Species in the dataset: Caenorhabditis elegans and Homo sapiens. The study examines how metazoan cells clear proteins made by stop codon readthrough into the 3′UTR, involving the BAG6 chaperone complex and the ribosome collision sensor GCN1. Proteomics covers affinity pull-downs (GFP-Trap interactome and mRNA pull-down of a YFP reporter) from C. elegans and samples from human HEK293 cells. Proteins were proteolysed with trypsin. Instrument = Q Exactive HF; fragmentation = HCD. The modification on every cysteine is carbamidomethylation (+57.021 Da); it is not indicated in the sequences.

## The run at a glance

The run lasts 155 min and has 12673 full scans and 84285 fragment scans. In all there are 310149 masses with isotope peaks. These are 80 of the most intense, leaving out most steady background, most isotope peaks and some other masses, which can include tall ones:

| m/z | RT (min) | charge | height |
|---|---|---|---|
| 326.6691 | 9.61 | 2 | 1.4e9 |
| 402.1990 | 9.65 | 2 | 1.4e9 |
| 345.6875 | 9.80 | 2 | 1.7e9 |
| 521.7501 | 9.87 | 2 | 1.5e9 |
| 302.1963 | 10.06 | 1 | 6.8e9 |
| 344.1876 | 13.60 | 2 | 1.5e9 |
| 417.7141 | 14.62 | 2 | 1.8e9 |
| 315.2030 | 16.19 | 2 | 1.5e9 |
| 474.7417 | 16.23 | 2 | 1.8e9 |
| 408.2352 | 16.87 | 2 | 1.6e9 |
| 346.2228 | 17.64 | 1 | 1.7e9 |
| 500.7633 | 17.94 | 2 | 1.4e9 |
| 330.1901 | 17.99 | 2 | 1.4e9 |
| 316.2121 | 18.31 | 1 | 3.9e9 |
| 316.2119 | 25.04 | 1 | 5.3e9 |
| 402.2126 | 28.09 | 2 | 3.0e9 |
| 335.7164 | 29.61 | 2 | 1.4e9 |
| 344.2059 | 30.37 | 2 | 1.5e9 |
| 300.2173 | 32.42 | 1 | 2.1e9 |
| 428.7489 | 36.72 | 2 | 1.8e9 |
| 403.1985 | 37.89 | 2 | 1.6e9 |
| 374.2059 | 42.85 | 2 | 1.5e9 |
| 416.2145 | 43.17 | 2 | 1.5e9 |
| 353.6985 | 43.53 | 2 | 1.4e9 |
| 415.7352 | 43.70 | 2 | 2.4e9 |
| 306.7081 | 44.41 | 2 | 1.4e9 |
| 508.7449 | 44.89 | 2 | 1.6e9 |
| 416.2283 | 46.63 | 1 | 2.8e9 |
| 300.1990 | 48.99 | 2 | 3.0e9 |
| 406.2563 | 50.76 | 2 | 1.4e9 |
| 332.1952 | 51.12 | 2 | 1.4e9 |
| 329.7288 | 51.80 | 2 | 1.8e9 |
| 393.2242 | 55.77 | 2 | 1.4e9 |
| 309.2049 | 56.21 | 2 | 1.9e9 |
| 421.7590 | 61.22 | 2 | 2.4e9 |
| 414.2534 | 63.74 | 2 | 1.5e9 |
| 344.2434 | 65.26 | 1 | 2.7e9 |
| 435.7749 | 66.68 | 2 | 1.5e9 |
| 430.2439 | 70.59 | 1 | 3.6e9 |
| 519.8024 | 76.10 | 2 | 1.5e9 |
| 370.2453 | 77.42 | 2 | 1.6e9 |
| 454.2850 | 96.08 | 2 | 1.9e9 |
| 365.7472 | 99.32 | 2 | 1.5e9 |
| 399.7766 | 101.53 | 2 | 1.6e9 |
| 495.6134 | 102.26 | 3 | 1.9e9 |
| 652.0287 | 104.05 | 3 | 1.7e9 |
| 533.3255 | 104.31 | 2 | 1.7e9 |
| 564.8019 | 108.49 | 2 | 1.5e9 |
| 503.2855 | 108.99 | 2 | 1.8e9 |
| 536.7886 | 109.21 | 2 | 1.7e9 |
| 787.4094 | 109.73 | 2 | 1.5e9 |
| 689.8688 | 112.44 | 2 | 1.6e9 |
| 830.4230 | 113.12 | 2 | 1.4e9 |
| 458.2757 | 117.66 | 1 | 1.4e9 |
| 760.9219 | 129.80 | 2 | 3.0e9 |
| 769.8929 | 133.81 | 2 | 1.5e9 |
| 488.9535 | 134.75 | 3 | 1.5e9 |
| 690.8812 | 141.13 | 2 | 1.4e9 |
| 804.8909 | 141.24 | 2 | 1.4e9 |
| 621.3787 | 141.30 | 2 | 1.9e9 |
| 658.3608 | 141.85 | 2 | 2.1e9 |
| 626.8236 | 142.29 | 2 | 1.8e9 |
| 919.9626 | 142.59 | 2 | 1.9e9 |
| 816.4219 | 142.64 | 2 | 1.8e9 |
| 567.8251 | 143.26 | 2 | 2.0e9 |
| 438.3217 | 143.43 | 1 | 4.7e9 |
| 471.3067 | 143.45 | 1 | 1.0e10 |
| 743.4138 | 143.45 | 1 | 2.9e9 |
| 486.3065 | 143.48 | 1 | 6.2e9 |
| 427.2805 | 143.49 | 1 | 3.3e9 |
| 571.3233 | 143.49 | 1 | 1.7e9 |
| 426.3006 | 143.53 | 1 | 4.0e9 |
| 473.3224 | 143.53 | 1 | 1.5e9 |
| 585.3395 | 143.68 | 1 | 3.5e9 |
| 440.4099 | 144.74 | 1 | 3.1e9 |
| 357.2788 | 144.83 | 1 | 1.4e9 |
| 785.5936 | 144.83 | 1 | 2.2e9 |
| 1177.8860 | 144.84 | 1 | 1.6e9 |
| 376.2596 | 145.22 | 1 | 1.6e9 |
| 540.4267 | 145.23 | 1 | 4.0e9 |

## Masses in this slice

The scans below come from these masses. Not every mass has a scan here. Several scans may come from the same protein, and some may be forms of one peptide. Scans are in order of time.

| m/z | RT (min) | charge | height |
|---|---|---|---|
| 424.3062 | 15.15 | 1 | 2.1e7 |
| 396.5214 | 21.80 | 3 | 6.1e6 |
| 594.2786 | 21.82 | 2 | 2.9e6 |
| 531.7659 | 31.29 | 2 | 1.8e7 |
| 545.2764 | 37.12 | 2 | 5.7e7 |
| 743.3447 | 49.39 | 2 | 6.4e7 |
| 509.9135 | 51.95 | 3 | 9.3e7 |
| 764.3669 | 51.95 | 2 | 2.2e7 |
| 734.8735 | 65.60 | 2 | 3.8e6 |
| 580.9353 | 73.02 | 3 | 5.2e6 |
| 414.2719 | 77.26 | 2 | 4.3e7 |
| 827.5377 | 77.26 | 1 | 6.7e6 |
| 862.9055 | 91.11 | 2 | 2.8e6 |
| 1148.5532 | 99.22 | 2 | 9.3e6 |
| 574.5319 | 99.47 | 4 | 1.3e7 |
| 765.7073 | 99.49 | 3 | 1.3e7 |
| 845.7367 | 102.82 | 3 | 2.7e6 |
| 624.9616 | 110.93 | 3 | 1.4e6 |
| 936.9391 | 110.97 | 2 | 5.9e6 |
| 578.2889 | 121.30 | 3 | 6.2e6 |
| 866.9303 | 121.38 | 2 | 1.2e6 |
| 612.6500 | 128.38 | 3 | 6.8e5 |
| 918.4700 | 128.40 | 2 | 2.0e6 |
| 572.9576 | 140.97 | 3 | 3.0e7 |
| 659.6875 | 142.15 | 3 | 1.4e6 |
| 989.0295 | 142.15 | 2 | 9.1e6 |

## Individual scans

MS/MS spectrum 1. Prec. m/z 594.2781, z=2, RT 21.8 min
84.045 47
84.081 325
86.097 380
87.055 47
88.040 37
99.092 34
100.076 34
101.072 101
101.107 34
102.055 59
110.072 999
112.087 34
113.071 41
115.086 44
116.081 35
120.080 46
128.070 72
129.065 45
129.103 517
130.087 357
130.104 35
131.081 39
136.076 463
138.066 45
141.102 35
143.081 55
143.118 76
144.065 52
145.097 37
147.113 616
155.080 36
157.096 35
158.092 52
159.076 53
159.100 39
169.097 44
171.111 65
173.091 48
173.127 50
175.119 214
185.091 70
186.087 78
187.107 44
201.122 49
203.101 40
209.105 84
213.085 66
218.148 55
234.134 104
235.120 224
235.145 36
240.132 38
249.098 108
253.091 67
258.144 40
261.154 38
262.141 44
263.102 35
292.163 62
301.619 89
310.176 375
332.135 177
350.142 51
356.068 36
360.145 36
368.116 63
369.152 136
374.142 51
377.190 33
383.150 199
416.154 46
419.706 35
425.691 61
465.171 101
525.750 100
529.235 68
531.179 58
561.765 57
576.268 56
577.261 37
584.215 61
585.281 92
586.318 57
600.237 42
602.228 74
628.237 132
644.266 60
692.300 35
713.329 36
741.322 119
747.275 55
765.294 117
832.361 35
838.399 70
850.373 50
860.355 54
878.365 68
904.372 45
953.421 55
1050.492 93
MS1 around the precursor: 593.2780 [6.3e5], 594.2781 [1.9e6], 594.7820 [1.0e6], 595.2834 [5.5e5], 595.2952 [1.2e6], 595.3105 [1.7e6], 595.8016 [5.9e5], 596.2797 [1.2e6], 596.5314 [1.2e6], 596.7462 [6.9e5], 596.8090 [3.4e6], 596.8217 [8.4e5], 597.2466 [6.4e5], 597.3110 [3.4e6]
Fragment assignments:
- imm K-NH3, 84.081
- imm L/I, 86.097
- imm D, 88.040
- imm K, 101.107
- imm H, 110.072
- y1-H2O, 129.103
- y1-NH3, 130.087
- y1-H2O 13C, 130.104
- imm Y, 136.076
- y1, 147.113
- int PD-CO, 185.091
- int PD, 213.085
- b2, 235.120
- int DH, 253.091
- y2-H2O, 292.163
- b5 2+, 301.619
- y2, 310.176
- b3-H2O, 332.135
- b3, 350.142
- int DHD, 368.116
- b6-H2O 2+, 374.142
- b6 2+, 383.150
- int HDY, 416.154
- y6 2+, 419.706
- int PDHD, 465.171
- y8 2+, 525.750
- int HDYI, 529.235
- int DHDY, 531.179
- b5-H2O, 584.215
- precursor-H2O 2+, 585.281
- y4, 586.318
- b5, 602.228
- int PDHDY, 628.237
- int PDHDYI, 741.322
- b6-H2O, 747.275
- b6, 765.294
- y6, 838.399
- b7-H2O, 860.355
- b7, 878.365
- y7, 953.421
- y8, 1050.492
Putative peptide: HPDHDYIYK
Chance of being right: 99%
Next best: none in contention

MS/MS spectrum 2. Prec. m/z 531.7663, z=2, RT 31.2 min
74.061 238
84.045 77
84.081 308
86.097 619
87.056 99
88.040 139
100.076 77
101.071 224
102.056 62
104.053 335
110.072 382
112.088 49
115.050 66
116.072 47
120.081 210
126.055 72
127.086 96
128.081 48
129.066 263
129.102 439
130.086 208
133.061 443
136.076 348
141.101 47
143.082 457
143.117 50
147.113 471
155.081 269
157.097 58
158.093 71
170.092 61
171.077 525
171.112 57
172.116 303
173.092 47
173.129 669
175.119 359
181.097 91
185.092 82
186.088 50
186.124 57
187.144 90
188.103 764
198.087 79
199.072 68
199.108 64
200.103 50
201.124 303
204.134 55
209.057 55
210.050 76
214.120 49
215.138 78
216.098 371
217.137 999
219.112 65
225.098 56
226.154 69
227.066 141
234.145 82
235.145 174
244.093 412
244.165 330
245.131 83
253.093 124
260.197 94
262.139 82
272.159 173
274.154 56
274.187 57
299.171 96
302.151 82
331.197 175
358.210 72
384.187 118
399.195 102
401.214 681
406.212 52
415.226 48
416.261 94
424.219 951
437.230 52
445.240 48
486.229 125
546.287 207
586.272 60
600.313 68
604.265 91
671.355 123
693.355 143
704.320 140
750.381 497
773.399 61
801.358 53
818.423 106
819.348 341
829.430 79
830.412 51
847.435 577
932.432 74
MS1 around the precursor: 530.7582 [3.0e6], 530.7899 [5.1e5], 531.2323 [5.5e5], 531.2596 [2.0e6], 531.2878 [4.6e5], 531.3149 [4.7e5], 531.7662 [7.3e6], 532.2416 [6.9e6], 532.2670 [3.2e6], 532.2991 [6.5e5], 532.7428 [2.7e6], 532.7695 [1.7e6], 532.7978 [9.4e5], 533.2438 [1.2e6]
Fragment assignments:
- imm T, 74.061
- imm Q-NH3, 84.045
- imm K-NH3, 84.081
- a1, 87.056
- imm Q, 101.071
- imm F, 120.081
- y1-H2O, 129.102
- y1-NH3, 130.086
- y1, 147.113
- a2, 188.103
- b2-H2O, 198.087
- b2-NH3, 199.072
- b2, 216.098
- y2-H2O, 226.154
- y2, 244.165
- int PGF, 302.151
- y3, 331.197
- y8 2+, 424.219
- y5, 546.287
- b6-H2O, 586.272
- b6, 604.265
- y6, 693.355
- y7, 750.381
- b8-H2O, 801.358
- b8, 819.348
- y8-H2O, 829.430
- y8-NH3, 830.412
- y8, 847.435
Putative peptide: NTPGFSQSPK
Chance of being right: 99%
Next best: none in contention

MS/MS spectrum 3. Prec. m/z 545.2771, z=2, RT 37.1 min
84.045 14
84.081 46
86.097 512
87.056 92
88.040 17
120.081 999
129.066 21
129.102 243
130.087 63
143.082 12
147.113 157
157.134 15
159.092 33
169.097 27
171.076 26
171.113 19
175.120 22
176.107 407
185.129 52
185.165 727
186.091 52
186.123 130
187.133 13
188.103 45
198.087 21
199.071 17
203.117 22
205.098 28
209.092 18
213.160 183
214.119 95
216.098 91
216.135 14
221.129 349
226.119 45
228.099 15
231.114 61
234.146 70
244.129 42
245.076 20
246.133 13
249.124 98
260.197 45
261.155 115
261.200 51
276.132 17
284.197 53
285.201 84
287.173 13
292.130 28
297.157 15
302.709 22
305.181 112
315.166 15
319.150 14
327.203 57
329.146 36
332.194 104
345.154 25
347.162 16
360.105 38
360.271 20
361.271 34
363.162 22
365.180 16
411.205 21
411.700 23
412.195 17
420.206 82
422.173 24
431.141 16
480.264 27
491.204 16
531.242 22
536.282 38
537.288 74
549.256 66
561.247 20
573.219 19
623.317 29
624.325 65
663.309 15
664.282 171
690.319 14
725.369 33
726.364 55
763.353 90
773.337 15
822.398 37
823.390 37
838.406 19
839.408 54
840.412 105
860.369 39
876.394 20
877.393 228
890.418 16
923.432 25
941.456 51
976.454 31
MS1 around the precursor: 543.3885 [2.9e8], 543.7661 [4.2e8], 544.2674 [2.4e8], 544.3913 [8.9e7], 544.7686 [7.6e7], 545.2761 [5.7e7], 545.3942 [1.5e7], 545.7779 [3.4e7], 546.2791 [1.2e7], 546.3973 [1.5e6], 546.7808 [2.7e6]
Fragment assignments:
- imm E-H2O, 84.045
- imm K-NH3, 84.081
- imm L/I, 86.097
- imm N, 87.056
- imm D, 88.040
- y1-H2O, 129.102
- y1-NH3, 130.087
- y1, 147.113
- a2, 185.165
- b2, 213.160
- y2-H2O, 216.135
- y2, 234.146
- y3-H2O, 287.173
- y3, 305.181
- b3, 327.203
- int NVD, 329.146
- int DED, 360.105
- y4, 420.206
- int DEDA, 431.141
- y5-H2O, 531.242
- y5, 549.256
- y6, 664.282
- y7, 763.353
- b8-H2O, 838.406
- y8-NH3, 860.369
- y8, 877.393
- y9, 976.454
Putative peptide: LVNVDEDASK
Chance of being right: 99%
Next best: none in contention

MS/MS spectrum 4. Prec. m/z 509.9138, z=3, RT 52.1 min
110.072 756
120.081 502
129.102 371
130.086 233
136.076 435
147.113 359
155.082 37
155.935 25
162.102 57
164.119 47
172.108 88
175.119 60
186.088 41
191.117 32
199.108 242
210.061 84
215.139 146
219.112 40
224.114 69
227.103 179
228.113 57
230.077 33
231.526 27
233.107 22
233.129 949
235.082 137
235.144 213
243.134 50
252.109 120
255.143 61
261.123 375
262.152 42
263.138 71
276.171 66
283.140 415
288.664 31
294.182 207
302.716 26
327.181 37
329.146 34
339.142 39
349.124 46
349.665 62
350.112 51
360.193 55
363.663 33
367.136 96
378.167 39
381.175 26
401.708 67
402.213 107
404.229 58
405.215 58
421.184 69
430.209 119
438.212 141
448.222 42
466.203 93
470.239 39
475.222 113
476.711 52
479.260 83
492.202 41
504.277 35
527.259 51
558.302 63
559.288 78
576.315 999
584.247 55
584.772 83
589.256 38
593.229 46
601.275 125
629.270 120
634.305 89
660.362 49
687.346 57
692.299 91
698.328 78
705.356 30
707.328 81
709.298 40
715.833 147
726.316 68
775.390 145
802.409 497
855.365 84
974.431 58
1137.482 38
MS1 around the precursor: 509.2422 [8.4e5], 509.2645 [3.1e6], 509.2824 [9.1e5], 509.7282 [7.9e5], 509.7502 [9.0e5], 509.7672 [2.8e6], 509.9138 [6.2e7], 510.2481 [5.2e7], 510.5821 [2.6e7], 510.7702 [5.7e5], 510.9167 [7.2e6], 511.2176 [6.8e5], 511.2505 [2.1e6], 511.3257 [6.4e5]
Fragment assignments:
- imm H, 110.072
- imm F, 120.081
- y1-H2O, 129.102
- y1-NH3, 130.086
- imm Y, 136.076
- y1, 147.113
- int PG, 155.082
- int GQ, 186.088
- int PE-CO, 199.108
- int NH-CO, 224.114
- int PE, 227.103
- int DN, 230.077
- a2, 233.129
- int YV-CO, 235.144
- int NH, 252.109
- b2, 261.123
- int YV, 263.138
- y2-H2O, 276.171
- int PGQ, 283.140
- y5 2+, 288.664
- y2, 294.182
- int VDN, 329.146
- b3, 360.193
- b6 2+, 363.663
- int DNH, 367.136
- int YVD, 378.167
- int PEPG, 381.175
- y7 2+, 401.708
- y3-H2O, 404.229
- y3-NH3, 405.215
- int PGQF, 430.209
- int VDNH, 466.203
- y8 2+, 470.239
- b4, 475.222
- b8 2+, 476.711
- y4, 479.260
- y9 2+, 527.259
- y5-NH3, 559.288
- y5, 576.315
- y10 2+, 584.772
- b5, 589.256
- y11 2+, 634.305
- y6-H2O, 687.346
- a6, 698.328
- y6, 705.356
- y12-NH3 2+, 707.328
- b6-NH3, 709.298
- y12 2+, 715.833
- b6, 726.316
- y7, 802.409
Putative peptide: PYVDNHPEPGQFK
Chance of being right: 90%
Next best: none in contention

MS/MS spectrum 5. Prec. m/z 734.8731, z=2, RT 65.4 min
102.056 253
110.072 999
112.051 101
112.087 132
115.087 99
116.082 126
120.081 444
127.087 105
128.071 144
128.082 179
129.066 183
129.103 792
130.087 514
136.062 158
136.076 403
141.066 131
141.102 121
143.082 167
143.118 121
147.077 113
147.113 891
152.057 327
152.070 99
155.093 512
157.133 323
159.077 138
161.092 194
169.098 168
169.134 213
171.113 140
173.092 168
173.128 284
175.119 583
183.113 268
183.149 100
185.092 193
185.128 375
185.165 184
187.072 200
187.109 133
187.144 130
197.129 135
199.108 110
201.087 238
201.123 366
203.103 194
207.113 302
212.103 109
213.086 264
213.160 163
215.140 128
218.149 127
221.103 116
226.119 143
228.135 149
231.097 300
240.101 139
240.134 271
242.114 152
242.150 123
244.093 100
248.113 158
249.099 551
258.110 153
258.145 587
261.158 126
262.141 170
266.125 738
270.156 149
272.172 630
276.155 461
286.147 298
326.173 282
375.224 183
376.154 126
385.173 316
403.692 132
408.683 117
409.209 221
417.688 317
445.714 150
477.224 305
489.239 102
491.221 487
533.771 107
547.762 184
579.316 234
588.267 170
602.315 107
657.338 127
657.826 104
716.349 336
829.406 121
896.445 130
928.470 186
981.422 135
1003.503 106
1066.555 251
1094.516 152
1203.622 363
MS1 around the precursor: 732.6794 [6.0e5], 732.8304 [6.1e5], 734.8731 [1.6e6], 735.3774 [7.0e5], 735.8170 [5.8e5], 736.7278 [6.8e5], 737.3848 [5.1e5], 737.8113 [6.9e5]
Fragment assignments:
- imm E, 102.056
- imm H, 110.072
- imm F, 120.081
- y1-H2O, 129.103
- y1-NH3, 130.087
- y1, 147.113
- b2-H2O, 248.113
- b2-NH3, 249.099
- y2-H2O, 258.145
- b2, 266.125
- y2, 276.155
- y3, 375.224
- b3-H2O, 385.173
- b7-H2O 2+, 408.683
- b7 2+, 417.688
- b8 2+, 491.221
- b9 2+, 547.762
- y10 2+, 602.315
- y11-H2O 2+, 657.338
- y11-NH3 2+, 657.826
- y7, 896.445
- b8, 981.422
- y9, 1066.555
- b9, 1094.516
- y10, 1203.622
Putative peptide: HQHGITCFLVEK
Chance of being right: 99%
Next best: none in contention

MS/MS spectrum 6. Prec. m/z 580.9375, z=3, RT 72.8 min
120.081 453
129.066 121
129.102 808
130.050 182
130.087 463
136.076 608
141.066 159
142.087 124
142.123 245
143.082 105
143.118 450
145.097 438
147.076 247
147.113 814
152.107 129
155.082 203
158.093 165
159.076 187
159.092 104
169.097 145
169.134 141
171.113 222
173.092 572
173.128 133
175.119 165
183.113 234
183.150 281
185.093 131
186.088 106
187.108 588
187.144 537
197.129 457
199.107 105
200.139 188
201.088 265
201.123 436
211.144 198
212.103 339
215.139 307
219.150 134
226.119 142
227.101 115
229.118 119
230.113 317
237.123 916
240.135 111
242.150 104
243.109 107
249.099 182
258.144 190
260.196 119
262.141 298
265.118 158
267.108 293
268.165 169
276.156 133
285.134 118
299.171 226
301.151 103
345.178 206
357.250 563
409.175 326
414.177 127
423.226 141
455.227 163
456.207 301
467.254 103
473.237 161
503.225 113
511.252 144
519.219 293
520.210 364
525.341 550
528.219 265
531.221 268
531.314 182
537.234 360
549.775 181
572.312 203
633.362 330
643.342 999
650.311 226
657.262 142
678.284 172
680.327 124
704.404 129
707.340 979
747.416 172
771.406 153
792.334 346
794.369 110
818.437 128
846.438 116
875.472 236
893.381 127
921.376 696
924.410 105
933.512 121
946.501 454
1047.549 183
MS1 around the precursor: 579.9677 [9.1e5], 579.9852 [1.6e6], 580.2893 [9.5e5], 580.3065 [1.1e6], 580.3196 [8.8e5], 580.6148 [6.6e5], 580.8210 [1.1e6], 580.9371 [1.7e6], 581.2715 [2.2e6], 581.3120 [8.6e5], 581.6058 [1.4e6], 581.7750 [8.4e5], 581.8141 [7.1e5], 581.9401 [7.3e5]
Fragment assignments:
- imm F, 120.081
- y1-H2O, 129.102
- y1-NH3, 130.087
- imm Y, 136.076
- y1, 147.113
- a2, 237.123
- y2, 262.141
- b2, 265.118
- int GIQ, 299.171
- y3-CH4SO, 345.178
- y3, 409.175
- int EHF, 414.177
- y4-CH4SO, 473.237
- a4, 503.225
- y4-H2O, 519.219
- y4-NH3, 520.210
- int EHFN, 528.219
- b4, 531.221
- y4, 537.234
- y6-CH4SO, 643.342
- b5, 678.284
- y6, 707.340
- b6, 792.334
- a7, 893.381
- b7, 921.376
Putative peptide: TYEHFNEIGIQM(ox)DK
Chance of being right: 99%
Next best: none in contention

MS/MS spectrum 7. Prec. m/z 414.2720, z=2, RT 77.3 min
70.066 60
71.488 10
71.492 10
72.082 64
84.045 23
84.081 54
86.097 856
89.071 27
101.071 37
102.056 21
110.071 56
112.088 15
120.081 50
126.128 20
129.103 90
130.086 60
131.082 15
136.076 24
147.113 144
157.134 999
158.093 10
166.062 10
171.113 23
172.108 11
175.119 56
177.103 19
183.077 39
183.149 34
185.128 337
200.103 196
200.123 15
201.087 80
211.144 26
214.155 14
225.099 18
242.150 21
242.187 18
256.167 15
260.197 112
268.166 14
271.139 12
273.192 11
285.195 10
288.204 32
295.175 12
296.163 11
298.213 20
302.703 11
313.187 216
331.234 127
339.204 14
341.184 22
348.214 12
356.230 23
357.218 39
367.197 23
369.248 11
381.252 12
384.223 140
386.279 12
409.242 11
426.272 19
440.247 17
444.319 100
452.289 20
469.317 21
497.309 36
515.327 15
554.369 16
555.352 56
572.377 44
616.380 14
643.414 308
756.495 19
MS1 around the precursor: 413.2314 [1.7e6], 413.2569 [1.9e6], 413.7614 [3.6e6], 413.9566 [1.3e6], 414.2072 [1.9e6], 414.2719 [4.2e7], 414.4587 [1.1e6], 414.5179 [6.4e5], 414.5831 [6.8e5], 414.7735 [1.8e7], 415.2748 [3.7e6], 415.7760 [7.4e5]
Fragment assignments:
- imm Q-NH3, 84.045
- imm K-NH3, 84.081
- imm L/I, 86.097
- imm Q, 101.071
- y1-H2O, 129.103
- y1-NH3, 130.086
- y1, 147.113
- a2, 157.134
- int AQ-CO, 172.108
- b2, 185.128
- int AQ, 200.103
- int QL-CO, 214.155
- int QL, 242.150
- y2-H2O, 242.187
- b3, 256.167
- y2, 260.197
- int LAL, 298.213
- int LAQ, 313.187
- y3, 331.234
- a4, 356.230
- b4-NH3, 367.197
- b4, 384.223
- int LAQL, 426.272
- y4, 444.319
- a5, 469.317
- b5, 497.309
- y5-NH3, 555.352
- y5, 572.377
- y6, 643.414
- y7, 756.495
Putative peptide: ALAQLALK
Chance of being right: 99%
Next best: none in contention

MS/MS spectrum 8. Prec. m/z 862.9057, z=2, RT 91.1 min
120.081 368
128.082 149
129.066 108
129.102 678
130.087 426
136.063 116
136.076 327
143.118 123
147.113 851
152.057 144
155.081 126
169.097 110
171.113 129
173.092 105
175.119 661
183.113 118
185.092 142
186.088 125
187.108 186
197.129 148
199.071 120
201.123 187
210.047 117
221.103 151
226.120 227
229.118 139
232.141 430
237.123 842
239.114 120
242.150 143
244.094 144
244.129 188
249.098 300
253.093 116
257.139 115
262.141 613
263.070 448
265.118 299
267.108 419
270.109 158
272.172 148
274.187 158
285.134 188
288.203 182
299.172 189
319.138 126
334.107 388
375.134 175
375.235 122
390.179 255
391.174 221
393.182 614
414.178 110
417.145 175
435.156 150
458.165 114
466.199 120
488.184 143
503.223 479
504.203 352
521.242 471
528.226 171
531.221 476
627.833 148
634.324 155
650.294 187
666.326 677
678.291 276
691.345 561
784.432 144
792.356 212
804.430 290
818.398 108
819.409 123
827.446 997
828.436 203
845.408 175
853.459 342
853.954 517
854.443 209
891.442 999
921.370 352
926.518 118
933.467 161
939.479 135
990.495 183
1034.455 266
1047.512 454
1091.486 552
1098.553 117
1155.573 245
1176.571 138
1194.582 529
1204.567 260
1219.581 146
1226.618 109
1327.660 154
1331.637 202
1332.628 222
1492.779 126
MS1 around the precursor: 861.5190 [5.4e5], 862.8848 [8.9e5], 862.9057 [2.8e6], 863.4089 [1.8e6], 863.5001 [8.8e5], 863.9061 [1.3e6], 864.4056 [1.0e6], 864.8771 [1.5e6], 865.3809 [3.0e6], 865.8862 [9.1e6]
Relative to scan 6, this peptide measures about 15.99 Da lighter. The peaks in common include scan 6's b2, b4, b5, b7, y1 and y2. Moved by the same mass: that scan's y3 to 393.182, y4 to 521.242, y6 to 691.345.
Fragment assignments:
- imm F, 120.081
- y1-H2O, 129.102
- y1-NH3, 130.087
- imm Y, 136.076
- int IG-CO, 143.118
- y1, 147.113
- int IG, 171.113
- a2, 237.123
- int EH-CO, 239.114
- int IQ, 242.150
- int NE, 244.094
- y2-H2O, 244.129
- int EH-H2O, 249.098
- int HF-CO, 257.139
- y2, 262.141
- b2, 265.118
- int EH, 267.108
- int HF, 285.134
- int GIQ, 299.172
- int QMD, 375.134
- y3, 393.182
- int EHF, 414.178
- y4-H2O, 503.223
- y4, 521.242
- b4, 531.221
- y5, 634.324
- a5, 650.294
- y11 2+, 666.326
- b5, 678.291
- y6, 691.345
- y7, 804.430
- b7, 921.370
- y8, 933.467
- b8, 1034.455
- y9, 1047.512
- b9, 1091.486
- y10-H2O, 1176.571
- y10, 1194.582
- b10, 1204.567
- y11, 1331.637
- b11, 1332.628
Putative peptide: TYEHFNEIGIQMDK
Chance of being right: 99%
Next best: none in contention
Probable co-eluting peptide: M(ox)DATANDVPPM(ox)FEVR [z=2] - y1 175.119, b2 263.070, y2 274.187, b3 334.107, b4 435.156, y7 891.442, y10 1219.581

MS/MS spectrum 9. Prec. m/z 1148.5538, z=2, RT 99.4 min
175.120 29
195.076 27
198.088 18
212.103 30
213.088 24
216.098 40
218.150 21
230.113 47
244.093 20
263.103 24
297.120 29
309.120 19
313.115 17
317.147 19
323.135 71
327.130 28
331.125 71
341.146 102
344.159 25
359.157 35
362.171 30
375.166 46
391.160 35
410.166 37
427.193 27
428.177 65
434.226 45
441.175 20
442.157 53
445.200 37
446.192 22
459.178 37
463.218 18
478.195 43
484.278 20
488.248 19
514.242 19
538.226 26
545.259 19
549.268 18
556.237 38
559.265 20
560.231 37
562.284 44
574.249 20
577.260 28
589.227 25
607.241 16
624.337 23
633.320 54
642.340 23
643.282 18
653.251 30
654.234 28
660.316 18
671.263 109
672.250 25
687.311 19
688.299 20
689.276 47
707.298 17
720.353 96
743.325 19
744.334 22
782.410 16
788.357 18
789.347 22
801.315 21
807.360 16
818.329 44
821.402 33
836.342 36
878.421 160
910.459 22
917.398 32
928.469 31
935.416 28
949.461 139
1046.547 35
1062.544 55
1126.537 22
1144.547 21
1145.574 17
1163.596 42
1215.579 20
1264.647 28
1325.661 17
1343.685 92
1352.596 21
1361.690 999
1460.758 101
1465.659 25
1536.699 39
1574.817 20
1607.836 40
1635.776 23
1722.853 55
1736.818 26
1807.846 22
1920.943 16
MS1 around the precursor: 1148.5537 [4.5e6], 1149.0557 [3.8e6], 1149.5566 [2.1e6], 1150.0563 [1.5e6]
Fragment assignments:
- y1, 175.120
- b2-NH3, 195.076
- b2, 212.103
- b3, 375.166
- b4, 488.248
- y4, 514.242
- y5, 643.282
- y6, 744.334
- y11, 1352.596
- y12, 1465.659
- y13, 1536.699
- y14, 1635.776
- y15, 1736.818
- y16, 1807.846
- y17, 1920.943
Putative peptide: NPYLATVAINDELHTEHSDR as its M+1 isotope
Chance of being right: 90%
Next best: none in contention

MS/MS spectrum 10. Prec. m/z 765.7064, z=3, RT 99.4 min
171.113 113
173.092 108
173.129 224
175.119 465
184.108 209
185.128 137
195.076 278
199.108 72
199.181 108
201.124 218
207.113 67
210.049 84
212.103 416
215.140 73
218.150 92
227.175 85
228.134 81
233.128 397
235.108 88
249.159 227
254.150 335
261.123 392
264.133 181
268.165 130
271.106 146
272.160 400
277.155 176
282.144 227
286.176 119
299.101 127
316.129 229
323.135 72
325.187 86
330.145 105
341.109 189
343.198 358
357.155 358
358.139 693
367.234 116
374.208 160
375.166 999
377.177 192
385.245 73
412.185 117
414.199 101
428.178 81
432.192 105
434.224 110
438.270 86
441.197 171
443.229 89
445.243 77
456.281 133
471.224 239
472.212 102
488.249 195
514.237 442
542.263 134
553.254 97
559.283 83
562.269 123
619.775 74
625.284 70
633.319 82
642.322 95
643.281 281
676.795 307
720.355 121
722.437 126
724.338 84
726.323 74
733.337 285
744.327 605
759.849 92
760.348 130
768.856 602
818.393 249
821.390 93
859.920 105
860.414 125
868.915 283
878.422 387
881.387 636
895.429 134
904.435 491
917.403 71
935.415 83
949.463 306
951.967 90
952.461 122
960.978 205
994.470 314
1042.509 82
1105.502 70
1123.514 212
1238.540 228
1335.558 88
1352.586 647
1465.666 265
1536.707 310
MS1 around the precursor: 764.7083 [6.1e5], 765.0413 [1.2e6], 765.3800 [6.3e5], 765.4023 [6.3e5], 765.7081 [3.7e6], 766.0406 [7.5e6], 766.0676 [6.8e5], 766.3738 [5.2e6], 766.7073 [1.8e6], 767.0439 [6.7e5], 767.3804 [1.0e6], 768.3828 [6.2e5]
Fragment assignments:
- int VA, 171.113
- int AT, 173.092
- int TV-CO, 173.129
- y1, 175.119
- a2, 184.108
- int LA, 185.128
- b2-NH3, 195.076
- int TV, 201.124
- b2, 212.103
- int IN, 228.134
- int PY-CO, 233.128
- int YL-CO, 249.159
- int ATV-H2O, 254.150
- int PY, 261.123
- int LAT-H2O, 268.165
- int ATV, 272.160
- int YL, 277.155
- int LAT, 286.176
- int ATVA, 343.198
- b3-H2O, 357.155
- b3-NH3, 358.139
- int PYL, 374.208
- b3, 375.166
- y3, 377.177
- int LATV, 385.245
- int AIND, 414.199
- y7-H2O 2+, 432.192
- y7 2+, 441.197
- int PYLA, 445.243
- b4-NH3, 471.224
- b4, 488.249
- y4, 514.237
- b5-NH3, 542.263
- y9-H2O 2+, 553.254
- b5, 559.283
- y10 2+, 619.775
- b6-H2O, 642.322
- y5, 643.281
- y11 2+, 676.795
- y12-H2O 2+, 724.338
- y6-H2O, 726.323
- y12 2+, 733.337
- y6, 744.327
- y13-H2O 2+, 759.849
- y13-NH3 2+, 760.348
- y13 2+, 768.856
- y14 2+, 818.393
- y15 2+, 868.915
- y7, 881.387
- y16-H2O 2+, 895.429
- y16 2+, 904.435
- y17-H2O 2+, 951.967
- y17-NH3 2+, 952.461
- y17 2+, 960.978
- y8, 994.470
- y18 2+, 1042.509
- y9-H2O, 1105.502
- y9, 1123.514
- y10, 1238.540
- y11-NH3, 1335.558
- y11, 1352.586
- y12, 1465.666
- y13, 1536.707
Putative peptide: NPYLATVAINDELHTEHSDR
Chance of being right: 99%
Next best: none in contention

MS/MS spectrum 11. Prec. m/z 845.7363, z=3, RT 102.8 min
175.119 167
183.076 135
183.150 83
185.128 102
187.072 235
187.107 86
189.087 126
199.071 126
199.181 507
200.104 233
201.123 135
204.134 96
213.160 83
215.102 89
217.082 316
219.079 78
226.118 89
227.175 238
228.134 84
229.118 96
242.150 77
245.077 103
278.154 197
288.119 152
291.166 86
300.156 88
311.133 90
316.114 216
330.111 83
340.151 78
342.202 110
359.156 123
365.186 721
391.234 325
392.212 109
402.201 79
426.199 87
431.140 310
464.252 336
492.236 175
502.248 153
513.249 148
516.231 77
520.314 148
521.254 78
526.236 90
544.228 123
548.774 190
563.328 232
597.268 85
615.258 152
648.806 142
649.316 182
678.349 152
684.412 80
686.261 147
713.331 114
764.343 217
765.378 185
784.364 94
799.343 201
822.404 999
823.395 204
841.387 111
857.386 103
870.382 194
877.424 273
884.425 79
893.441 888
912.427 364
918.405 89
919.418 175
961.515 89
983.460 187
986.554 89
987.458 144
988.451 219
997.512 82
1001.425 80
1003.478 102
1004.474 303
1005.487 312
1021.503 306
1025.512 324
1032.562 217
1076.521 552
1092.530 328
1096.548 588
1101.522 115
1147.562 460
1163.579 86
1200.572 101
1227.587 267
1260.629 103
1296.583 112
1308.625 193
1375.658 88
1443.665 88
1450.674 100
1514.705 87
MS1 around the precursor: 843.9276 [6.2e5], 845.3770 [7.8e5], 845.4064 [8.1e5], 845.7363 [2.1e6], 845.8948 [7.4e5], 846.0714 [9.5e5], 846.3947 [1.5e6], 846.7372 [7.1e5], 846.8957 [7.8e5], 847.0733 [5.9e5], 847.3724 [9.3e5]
Fragment assignments:
- int AL, 185.128
- int VS, 187.107
- int SE-CO, 189.087
- int SE-H2O, 199.071
- a2, 199.181
- int AQ, 200.104
- int IS, 201.123
- int DV, 215.102
- int SE, 217.082
- int MS, 219.079
- b2, 227.175
- int GAL, 242.150
- y2, 278.154
- int SEA, 288.119
- int GSDV, 359.156
- y3, 365.186
- y4, 464.252
- y10-H2O 2+, 502.248
- b10 2+, 513.249
- b11 2+, 548.774
- y5, 563.328
- b13-H2O 2+, 648.806
- y6, 678.349
- b14-H2O 2+, 713.331
- y7, 765.378
- b7, 784.364
- y8, 822.404
- b8, 841.387
- b17 2+, 857.386
- a9, 884.425
- y9, 893.441
- b9, 912.427
- b10-CH4SO, 961.515
- a10, 997.512
- y10-H2O, 1003.478
- y10-NH3, 1004.474
- y10, 1021.503
- b10, 1025.512
- y11, 1092.530
- b11, 1096.548
- b12, 1227.587
- y13, 1308.625
- b14, 1443.665
- b15, 1514.705
Putative peptide: LISGEHM(ox)GALAMSEAQAGSDVVSMK
Chance of being right: 99%
Next best: none in contention
Probable co-eluting peptide: DAEDLAAQLDQETSGK [z=2] - b2 187.072, y2 204.134, y3 291.166, b3 316.114, y4 392.212, b4 431.140, y5 521.254, b5 544.228, b6 615.258, y6 649.316, y7 764.343, y8 877.424, y9 1005.487, y10 1076.521, y11 1147.562

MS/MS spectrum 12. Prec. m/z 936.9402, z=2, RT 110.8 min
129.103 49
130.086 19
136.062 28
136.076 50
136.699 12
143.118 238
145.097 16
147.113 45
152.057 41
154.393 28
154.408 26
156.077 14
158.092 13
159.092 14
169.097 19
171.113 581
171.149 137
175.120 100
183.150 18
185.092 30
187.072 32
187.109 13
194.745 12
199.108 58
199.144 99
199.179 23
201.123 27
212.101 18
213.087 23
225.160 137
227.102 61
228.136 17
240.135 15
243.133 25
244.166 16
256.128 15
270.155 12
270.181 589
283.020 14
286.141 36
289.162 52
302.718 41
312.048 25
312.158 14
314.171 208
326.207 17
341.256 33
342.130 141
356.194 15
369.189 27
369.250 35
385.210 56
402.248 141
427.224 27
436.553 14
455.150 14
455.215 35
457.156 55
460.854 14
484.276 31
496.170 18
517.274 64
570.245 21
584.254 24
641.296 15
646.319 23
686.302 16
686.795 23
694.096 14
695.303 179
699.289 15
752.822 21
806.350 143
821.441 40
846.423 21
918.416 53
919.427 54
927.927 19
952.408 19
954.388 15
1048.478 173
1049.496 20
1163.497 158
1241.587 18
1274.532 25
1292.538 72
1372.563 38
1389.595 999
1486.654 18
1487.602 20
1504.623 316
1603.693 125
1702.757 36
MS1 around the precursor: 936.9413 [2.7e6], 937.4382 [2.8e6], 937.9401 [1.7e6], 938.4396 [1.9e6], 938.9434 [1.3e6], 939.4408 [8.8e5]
Fragment assignments:
- a2, 143.118
- y1-NH3, 158.092
- b2, 171.113
- int VV-CO, 171.149
- y1, 175.120
- int DP-CO, 185.092
- int PE-CO, 199.108
- int VV, 199.144
- int DP, 213.087
- int PE, 227.102
- int LN, 228.136
- int IE, 243.133
- b3, 270.181
- y2, 289.162
- int VDP, 312.158
- int VVD, 314.171
- a4, 341.256
- int DPE, 342.130
- b4, 369.250
- y3, 402.248
- int PEDI, 455.215
- int DPED, 457.156
- b5, 484.276
- y4, 517.274
- int PEDIE, 584.254
- y5, 646.319
- y11-H2O 2+, 686.302
- y11-NH3 2+, 686.795
- y11 2+, 695.303
- y12 2+, 752.822
- y6, 806.350
- precursor-H2O 2+, 927.927
- y8, 1048.478
- y9, 1163.497
- y10-H2O, 1274.532
- y10, 1292.538
- y11-NH3, 1372.563
- y11, 1389.595
- y12-NH3, 1487.602
- y12, 1504.623
- y13, 1603.693
- y14, 1702.757
Putative peptide: AVVVDPEDIECEDLNR
Chance of being right: 98%
Next best: none in contention

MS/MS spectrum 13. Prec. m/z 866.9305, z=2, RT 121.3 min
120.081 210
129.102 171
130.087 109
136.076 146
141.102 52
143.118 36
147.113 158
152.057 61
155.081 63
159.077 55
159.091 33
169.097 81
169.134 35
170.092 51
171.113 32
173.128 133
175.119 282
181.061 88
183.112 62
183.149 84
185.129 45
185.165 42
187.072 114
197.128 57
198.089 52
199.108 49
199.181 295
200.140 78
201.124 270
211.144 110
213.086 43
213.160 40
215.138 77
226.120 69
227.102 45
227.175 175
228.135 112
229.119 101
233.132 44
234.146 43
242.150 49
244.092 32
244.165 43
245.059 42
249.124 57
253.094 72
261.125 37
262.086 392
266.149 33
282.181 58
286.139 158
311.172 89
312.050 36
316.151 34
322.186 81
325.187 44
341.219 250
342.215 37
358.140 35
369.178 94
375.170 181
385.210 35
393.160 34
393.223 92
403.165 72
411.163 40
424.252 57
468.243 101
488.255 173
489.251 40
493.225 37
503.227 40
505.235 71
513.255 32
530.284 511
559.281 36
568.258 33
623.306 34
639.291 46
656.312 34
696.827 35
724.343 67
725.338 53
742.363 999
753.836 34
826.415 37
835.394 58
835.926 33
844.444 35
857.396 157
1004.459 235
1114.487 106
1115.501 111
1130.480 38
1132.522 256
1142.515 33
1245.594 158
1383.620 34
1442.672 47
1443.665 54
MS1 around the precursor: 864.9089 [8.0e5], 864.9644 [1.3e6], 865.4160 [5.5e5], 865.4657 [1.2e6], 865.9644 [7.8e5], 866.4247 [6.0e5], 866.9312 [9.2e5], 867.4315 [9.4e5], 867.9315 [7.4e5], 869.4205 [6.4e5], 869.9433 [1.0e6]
Fragment assignments:
- imm F, 120.081
- y1, 175.119
- a2, 199.181
- int IN-CO, 200.140
- int DP, 213.086
- b2, 227.175
- int IN, 228.135
- int LQ, 242.150
- int DH, 253.094
- int NM(ox), 262.086
- y2, 322.186
- b3, 341.219
- int INM(ox), 375.170
- y3, 393.223
- b4, 488.255
- int NM(ox)LQ, 503.227
- y4-NH3, 513.255
- y4, 530.284
- y10 2+, 623.306
- y11 2+, 696.827
- y6-NH3, 725.338
- y6, 742.363
- y12 2+, 753.836
- y7, 857.396
- y8, 1004.459
- y9-NH3, 1115.501
- y9, 1132.522
- y10, 1245.594
Putative peptide: LINM(ox)LQFDPDHAFR
Chance of being right: 99%
Next best: none in contention

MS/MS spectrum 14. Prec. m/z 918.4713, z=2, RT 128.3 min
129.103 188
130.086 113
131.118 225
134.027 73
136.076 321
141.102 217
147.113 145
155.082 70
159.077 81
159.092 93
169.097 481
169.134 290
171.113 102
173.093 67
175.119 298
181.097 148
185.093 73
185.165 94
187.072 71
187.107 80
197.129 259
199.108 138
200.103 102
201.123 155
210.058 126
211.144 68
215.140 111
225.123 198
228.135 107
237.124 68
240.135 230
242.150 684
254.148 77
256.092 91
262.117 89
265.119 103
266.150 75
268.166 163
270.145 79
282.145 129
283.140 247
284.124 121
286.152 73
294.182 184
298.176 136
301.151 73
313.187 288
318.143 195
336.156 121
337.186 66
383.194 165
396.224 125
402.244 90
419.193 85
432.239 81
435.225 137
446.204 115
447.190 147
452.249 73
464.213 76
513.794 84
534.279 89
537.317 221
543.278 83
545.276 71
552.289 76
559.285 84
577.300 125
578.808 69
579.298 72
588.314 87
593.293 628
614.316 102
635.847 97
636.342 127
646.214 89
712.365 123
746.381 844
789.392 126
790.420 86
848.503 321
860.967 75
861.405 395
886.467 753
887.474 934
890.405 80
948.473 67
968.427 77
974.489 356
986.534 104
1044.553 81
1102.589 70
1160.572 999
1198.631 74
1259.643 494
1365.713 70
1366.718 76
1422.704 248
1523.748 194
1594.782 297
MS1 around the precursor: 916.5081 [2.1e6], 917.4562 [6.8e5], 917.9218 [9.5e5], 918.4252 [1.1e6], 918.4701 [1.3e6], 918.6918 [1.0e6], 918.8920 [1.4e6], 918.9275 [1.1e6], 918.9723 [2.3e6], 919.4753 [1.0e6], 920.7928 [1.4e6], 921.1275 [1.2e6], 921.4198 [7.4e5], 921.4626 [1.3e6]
Fragment assignments:
- imm Y, 136.076
- imm W, 159.092
- y1, 175.119
- b2-NH3, 225.123
- b2, 242.150
- int QAT-H2O, 283.140
- int QAT, 301.151
- b3, 313.187
- int ATY-H2O, 318.143
- int ATY, 336.156
- b4-H2O, 396.224
- y3, 402.244
- int ATYV, 435.225
- int QATY, 464.213
- b5-H2O, 559.285
- b5, 577.300
- y5, 588.314
- y7, 746.381
- y14-NH3 2+, 789.392
- y8, 861.405
- y9, 974.489
- y10, 1160.572
- y11, 1259.643
- y12, 1422.704
- y13, 1523.748
- y14, 1594.782
Putative peptide: IQATYVWIDGTGENLR
Chance of being right: 99%
Next best: none in contention

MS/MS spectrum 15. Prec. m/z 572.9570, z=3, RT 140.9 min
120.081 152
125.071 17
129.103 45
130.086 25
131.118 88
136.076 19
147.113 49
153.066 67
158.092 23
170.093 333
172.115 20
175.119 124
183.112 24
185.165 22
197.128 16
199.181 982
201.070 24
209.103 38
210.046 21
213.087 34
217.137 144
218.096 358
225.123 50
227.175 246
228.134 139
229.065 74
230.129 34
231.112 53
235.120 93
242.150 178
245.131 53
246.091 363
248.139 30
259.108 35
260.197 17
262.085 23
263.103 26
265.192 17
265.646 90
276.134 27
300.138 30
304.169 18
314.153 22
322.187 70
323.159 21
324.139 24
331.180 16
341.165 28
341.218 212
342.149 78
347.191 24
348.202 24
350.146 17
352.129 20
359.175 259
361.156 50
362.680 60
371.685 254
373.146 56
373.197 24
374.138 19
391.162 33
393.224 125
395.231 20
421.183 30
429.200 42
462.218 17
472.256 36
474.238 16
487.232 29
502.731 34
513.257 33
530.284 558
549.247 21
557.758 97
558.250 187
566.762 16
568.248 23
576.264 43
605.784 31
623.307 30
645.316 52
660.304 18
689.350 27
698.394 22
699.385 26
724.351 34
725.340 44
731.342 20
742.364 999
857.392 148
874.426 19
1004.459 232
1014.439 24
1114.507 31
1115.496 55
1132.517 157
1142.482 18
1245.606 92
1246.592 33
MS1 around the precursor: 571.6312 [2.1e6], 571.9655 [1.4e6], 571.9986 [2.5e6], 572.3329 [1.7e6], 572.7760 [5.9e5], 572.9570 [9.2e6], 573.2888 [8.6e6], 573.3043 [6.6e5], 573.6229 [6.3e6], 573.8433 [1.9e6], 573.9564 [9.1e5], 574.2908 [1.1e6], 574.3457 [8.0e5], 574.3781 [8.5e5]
Relative to scan 13, the neutral mass is about 16.00 Da lighter. The peaks in common include that scan's y3, y4, y6, y7, y8, y9, y10 and y10 2+. Shifted by that mass: scan 13's b4 to 472.256.
Fragment assignments:
- imm F, 120.081
- y1-NH3, 158.092
- y1, 175.119
- a2, 199.181
- int HA, 209.103
- int DP, 213.087
- int ML-CO, 217.137
- int NM-CO, 218.096
- b2, 227.175
- int IN, 228.134
- int LQ, 242.150
- int ML, 245.131
- int NM, 246.091
- int QF-CO, 248.139
- int FD, 263.103
- y4 2+, 265.646
- int QF, 276.134
- y5-H2O 2+, 314.153
- y2, 322.187
- y5 2+, 323.159
- b3, 341.218
- int PDH, 350.146
- int INM, 359.175
- y6-H2O 2+, 362.680
- y6 2+, 371.685
- int QFD, 391.162
- y3, 393.224
- int PDHA, 421.183
- y7 2+, 429.200
- b4, 472.256
- int NMLQ, 487.232
- y8 2+, 502.731
- y4-NH3, 513.257
- y4, 530.284
- y9-H2O 2+, 557.758
- y9-NH3 2+, 558.250
- y9 2+, 566.762
- int PDHAF, 568.248
- y10 2+, 623.307
- y5, 645.316
- y6-H2O, 724.351
- y6-NH3, 725.340
- y6, 742.364
- y7, 857.392
- y8, 1004.459
- y9-H2O, 1114.507
- y9-NH3, 1115.496
- y9, 1132.517
- y10, 1245.606
Putative peptide: LINMLQFDPDHAFR
Chance of being right: 99%
Next best: none in contention

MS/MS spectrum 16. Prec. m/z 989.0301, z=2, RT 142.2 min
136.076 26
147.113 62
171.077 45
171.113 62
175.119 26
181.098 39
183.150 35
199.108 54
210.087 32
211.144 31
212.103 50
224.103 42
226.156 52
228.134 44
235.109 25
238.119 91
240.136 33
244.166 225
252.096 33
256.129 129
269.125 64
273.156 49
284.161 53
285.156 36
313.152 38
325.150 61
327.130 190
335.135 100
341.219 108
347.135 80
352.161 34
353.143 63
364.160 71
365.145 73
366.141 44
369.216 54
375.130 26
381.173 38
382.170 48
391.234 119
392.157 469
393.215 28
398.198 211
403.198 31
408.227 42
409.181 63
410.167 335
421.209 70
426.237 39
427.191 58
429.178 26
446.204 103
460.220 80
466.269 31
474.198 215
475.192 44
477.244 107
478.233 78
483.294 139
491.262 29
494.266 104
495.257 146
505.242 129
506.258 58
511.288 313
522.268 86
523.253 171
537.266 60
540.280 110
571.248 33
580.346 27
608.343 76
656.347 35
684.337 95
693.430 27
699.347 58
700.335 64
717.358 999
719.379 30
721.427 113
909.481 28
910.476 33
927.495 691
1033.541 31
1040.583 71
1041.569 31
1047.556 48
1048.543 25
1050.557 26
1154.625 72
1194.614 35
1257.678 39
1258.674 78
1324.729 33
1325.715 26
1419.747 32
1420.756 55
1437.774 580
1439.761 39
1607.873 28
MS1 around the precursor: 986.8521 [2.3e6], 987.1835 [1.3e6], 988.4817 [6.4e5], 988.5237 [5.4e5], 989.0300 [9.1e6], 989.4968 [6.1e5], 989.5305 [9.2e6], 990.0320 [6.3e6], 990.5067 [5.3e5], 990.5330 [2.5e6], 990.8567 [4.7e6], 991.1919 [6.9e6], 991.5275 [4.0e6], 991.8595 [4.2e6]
Fragment assignments:
- y1, 147.113
- int P(ox)G, 171.077
- int GL, 171.113
- int PT-H2O, 181.098
- int IP-CO, 183.150
- int PT, 199.108
- int IP, 211.144
- int PN, 212.103
- y2-H2O, 226.156
- int LN, 228.134
- int GPT-H2O, 238.119
- y2, 244.166
- b3-NH3, 252.096
- int GPT, 256.129
- b3, 269.125
- int GLP(ox), 284.161
- int GLN, 285.156
- int GPTG, 313.152
- int PND, 327.130
- int LNI, 341.219
- b4-H2O, 352.161
- b4-NH3, 353.143
- int PTGL, 369.216
- y3, 391.234
- b5-H2O, 409.181
- b5-NH3, 410.167
- b5, 427.191
- int PNDF, 474.198
- y4, 506.258
- int P(ox)GLNI, 511.288
- b6-H2O, 522.268
- b6-NH3, 523.253
- int PIPND, 537.266
- b6, 540.280
- int PNDFP, 571.248
- int P(ox)GLNIP, 608.343
- int PIPNDF, 684.337
- y6-H2O, 699.347
- y6-NH3, 700.335
- y6, 717.358
- y8-H2O, 909.481
- y8-NH3, 910.476
- y8, 927.495
- b11-NH3, 1033.541
- y9, 1040.583
- b11, 1050.557
- y10, 1154.625
- y12, 1324.729
- y13-H2O, 1419.747
- y13-NH3, 1420.756
- y13, 1437.774
- y15, 1607.873
Putative peptide: NGPTGLP(ox)GLNIPIPNDFPK
Chance of being right: 90%
Next best: none in contention

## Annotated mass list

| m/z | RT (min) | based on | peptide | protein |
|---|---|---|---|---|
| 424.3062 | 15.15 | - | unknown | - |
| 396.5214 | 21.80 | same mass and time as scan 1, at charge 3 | HPDHDYIYK | emb-8 |
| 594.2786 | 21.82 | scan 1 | HPDHDYIYK | emb-8 |
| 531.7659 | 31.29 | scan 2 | NTPGFSQSPK | ivd-1 |
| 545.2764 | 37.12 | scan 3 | LVNVDEDASK | emb-8 |
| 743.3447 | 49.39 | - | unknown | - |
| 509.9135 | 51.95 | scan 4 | PYVDNHPEPGQFK | nduf-5 |
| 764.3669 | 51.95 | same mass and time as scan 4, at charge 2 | PYVDNHPEPGQFK | nduf-5 |
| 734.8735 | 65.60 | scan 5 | HQHGITCFLVEK | ivd-1 |
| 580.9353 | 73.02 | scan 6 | TYEHFNEIGIQM(ox)DK | emb-8 |
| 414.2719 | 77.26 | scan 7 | ALAQLALK | mdh-1 |
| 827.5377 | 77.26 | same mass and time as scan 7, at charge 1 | ALAQLALK | mdh-1 |
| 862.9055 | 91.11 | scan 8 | TYEHFNEIGIQMDK | emb-8 |
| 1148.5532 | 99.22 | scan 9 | NPYLATVAINDELHTEHSDR as its M+1 isotope | emb-8 |
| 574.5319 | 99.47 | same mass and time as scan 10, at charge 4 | NPYLATVAINDELHTEHSDR | emb-8 |
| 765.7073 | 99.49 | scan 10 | NPYLATVAINDELHTEHSDR | emb-8 |
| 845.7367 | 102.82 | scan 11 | LISGEHM(ox)GALAMSEAQAGSDVVSMK | ivd-1 |
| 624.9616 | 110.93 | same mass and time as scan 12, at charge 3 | AVVVDPEDIECEDLNR | emb-8 |
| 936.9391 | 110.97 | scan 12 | AVVVDPEDIECEDLNR | emb-8 |
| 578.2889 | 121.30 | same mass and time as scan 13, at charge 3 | LINM(ox)LQFDPDHAFR | emb-8 |
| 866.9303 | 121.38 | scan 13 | LINM(ox)LQFDPDHAFR | emb-8 |
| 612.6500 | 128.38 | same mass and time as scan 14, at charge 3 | IQATYVWIDGTGENLR | gln-2 |
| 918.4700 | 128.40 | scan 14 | IQATYVWIDGTGENLR | gln-2 |
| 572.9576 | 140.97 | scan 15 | LINMLQFDPDHAFR | emb-8 |
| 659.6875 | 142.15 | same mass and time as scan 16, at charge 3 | NGPTGLP(ox)GLNIPIPNDFPK | dpy-5 |
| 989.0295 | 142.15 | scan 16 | NGPTGLP(ox)GLNIPIPNDFPK | dpy-5 |

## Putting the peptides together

- Scans 1, 3, 6, 8, 9, 10, 12, 13 and 15: 6 peptides of NADPH--cytochrome P450 reductase (emb-8, Q09590). These scans cover residues 102-117, 170-183, 271-290, 326-349 and 553-561 of its 662 residues.
- Scans 2, 5 and 11: 3 peptides of Isovaleryl-CoA dehydrogenase, mitochondrial (ivd-1, G5EEH6). These scans cover residues 150-174 and 213-234 of its 419 residues.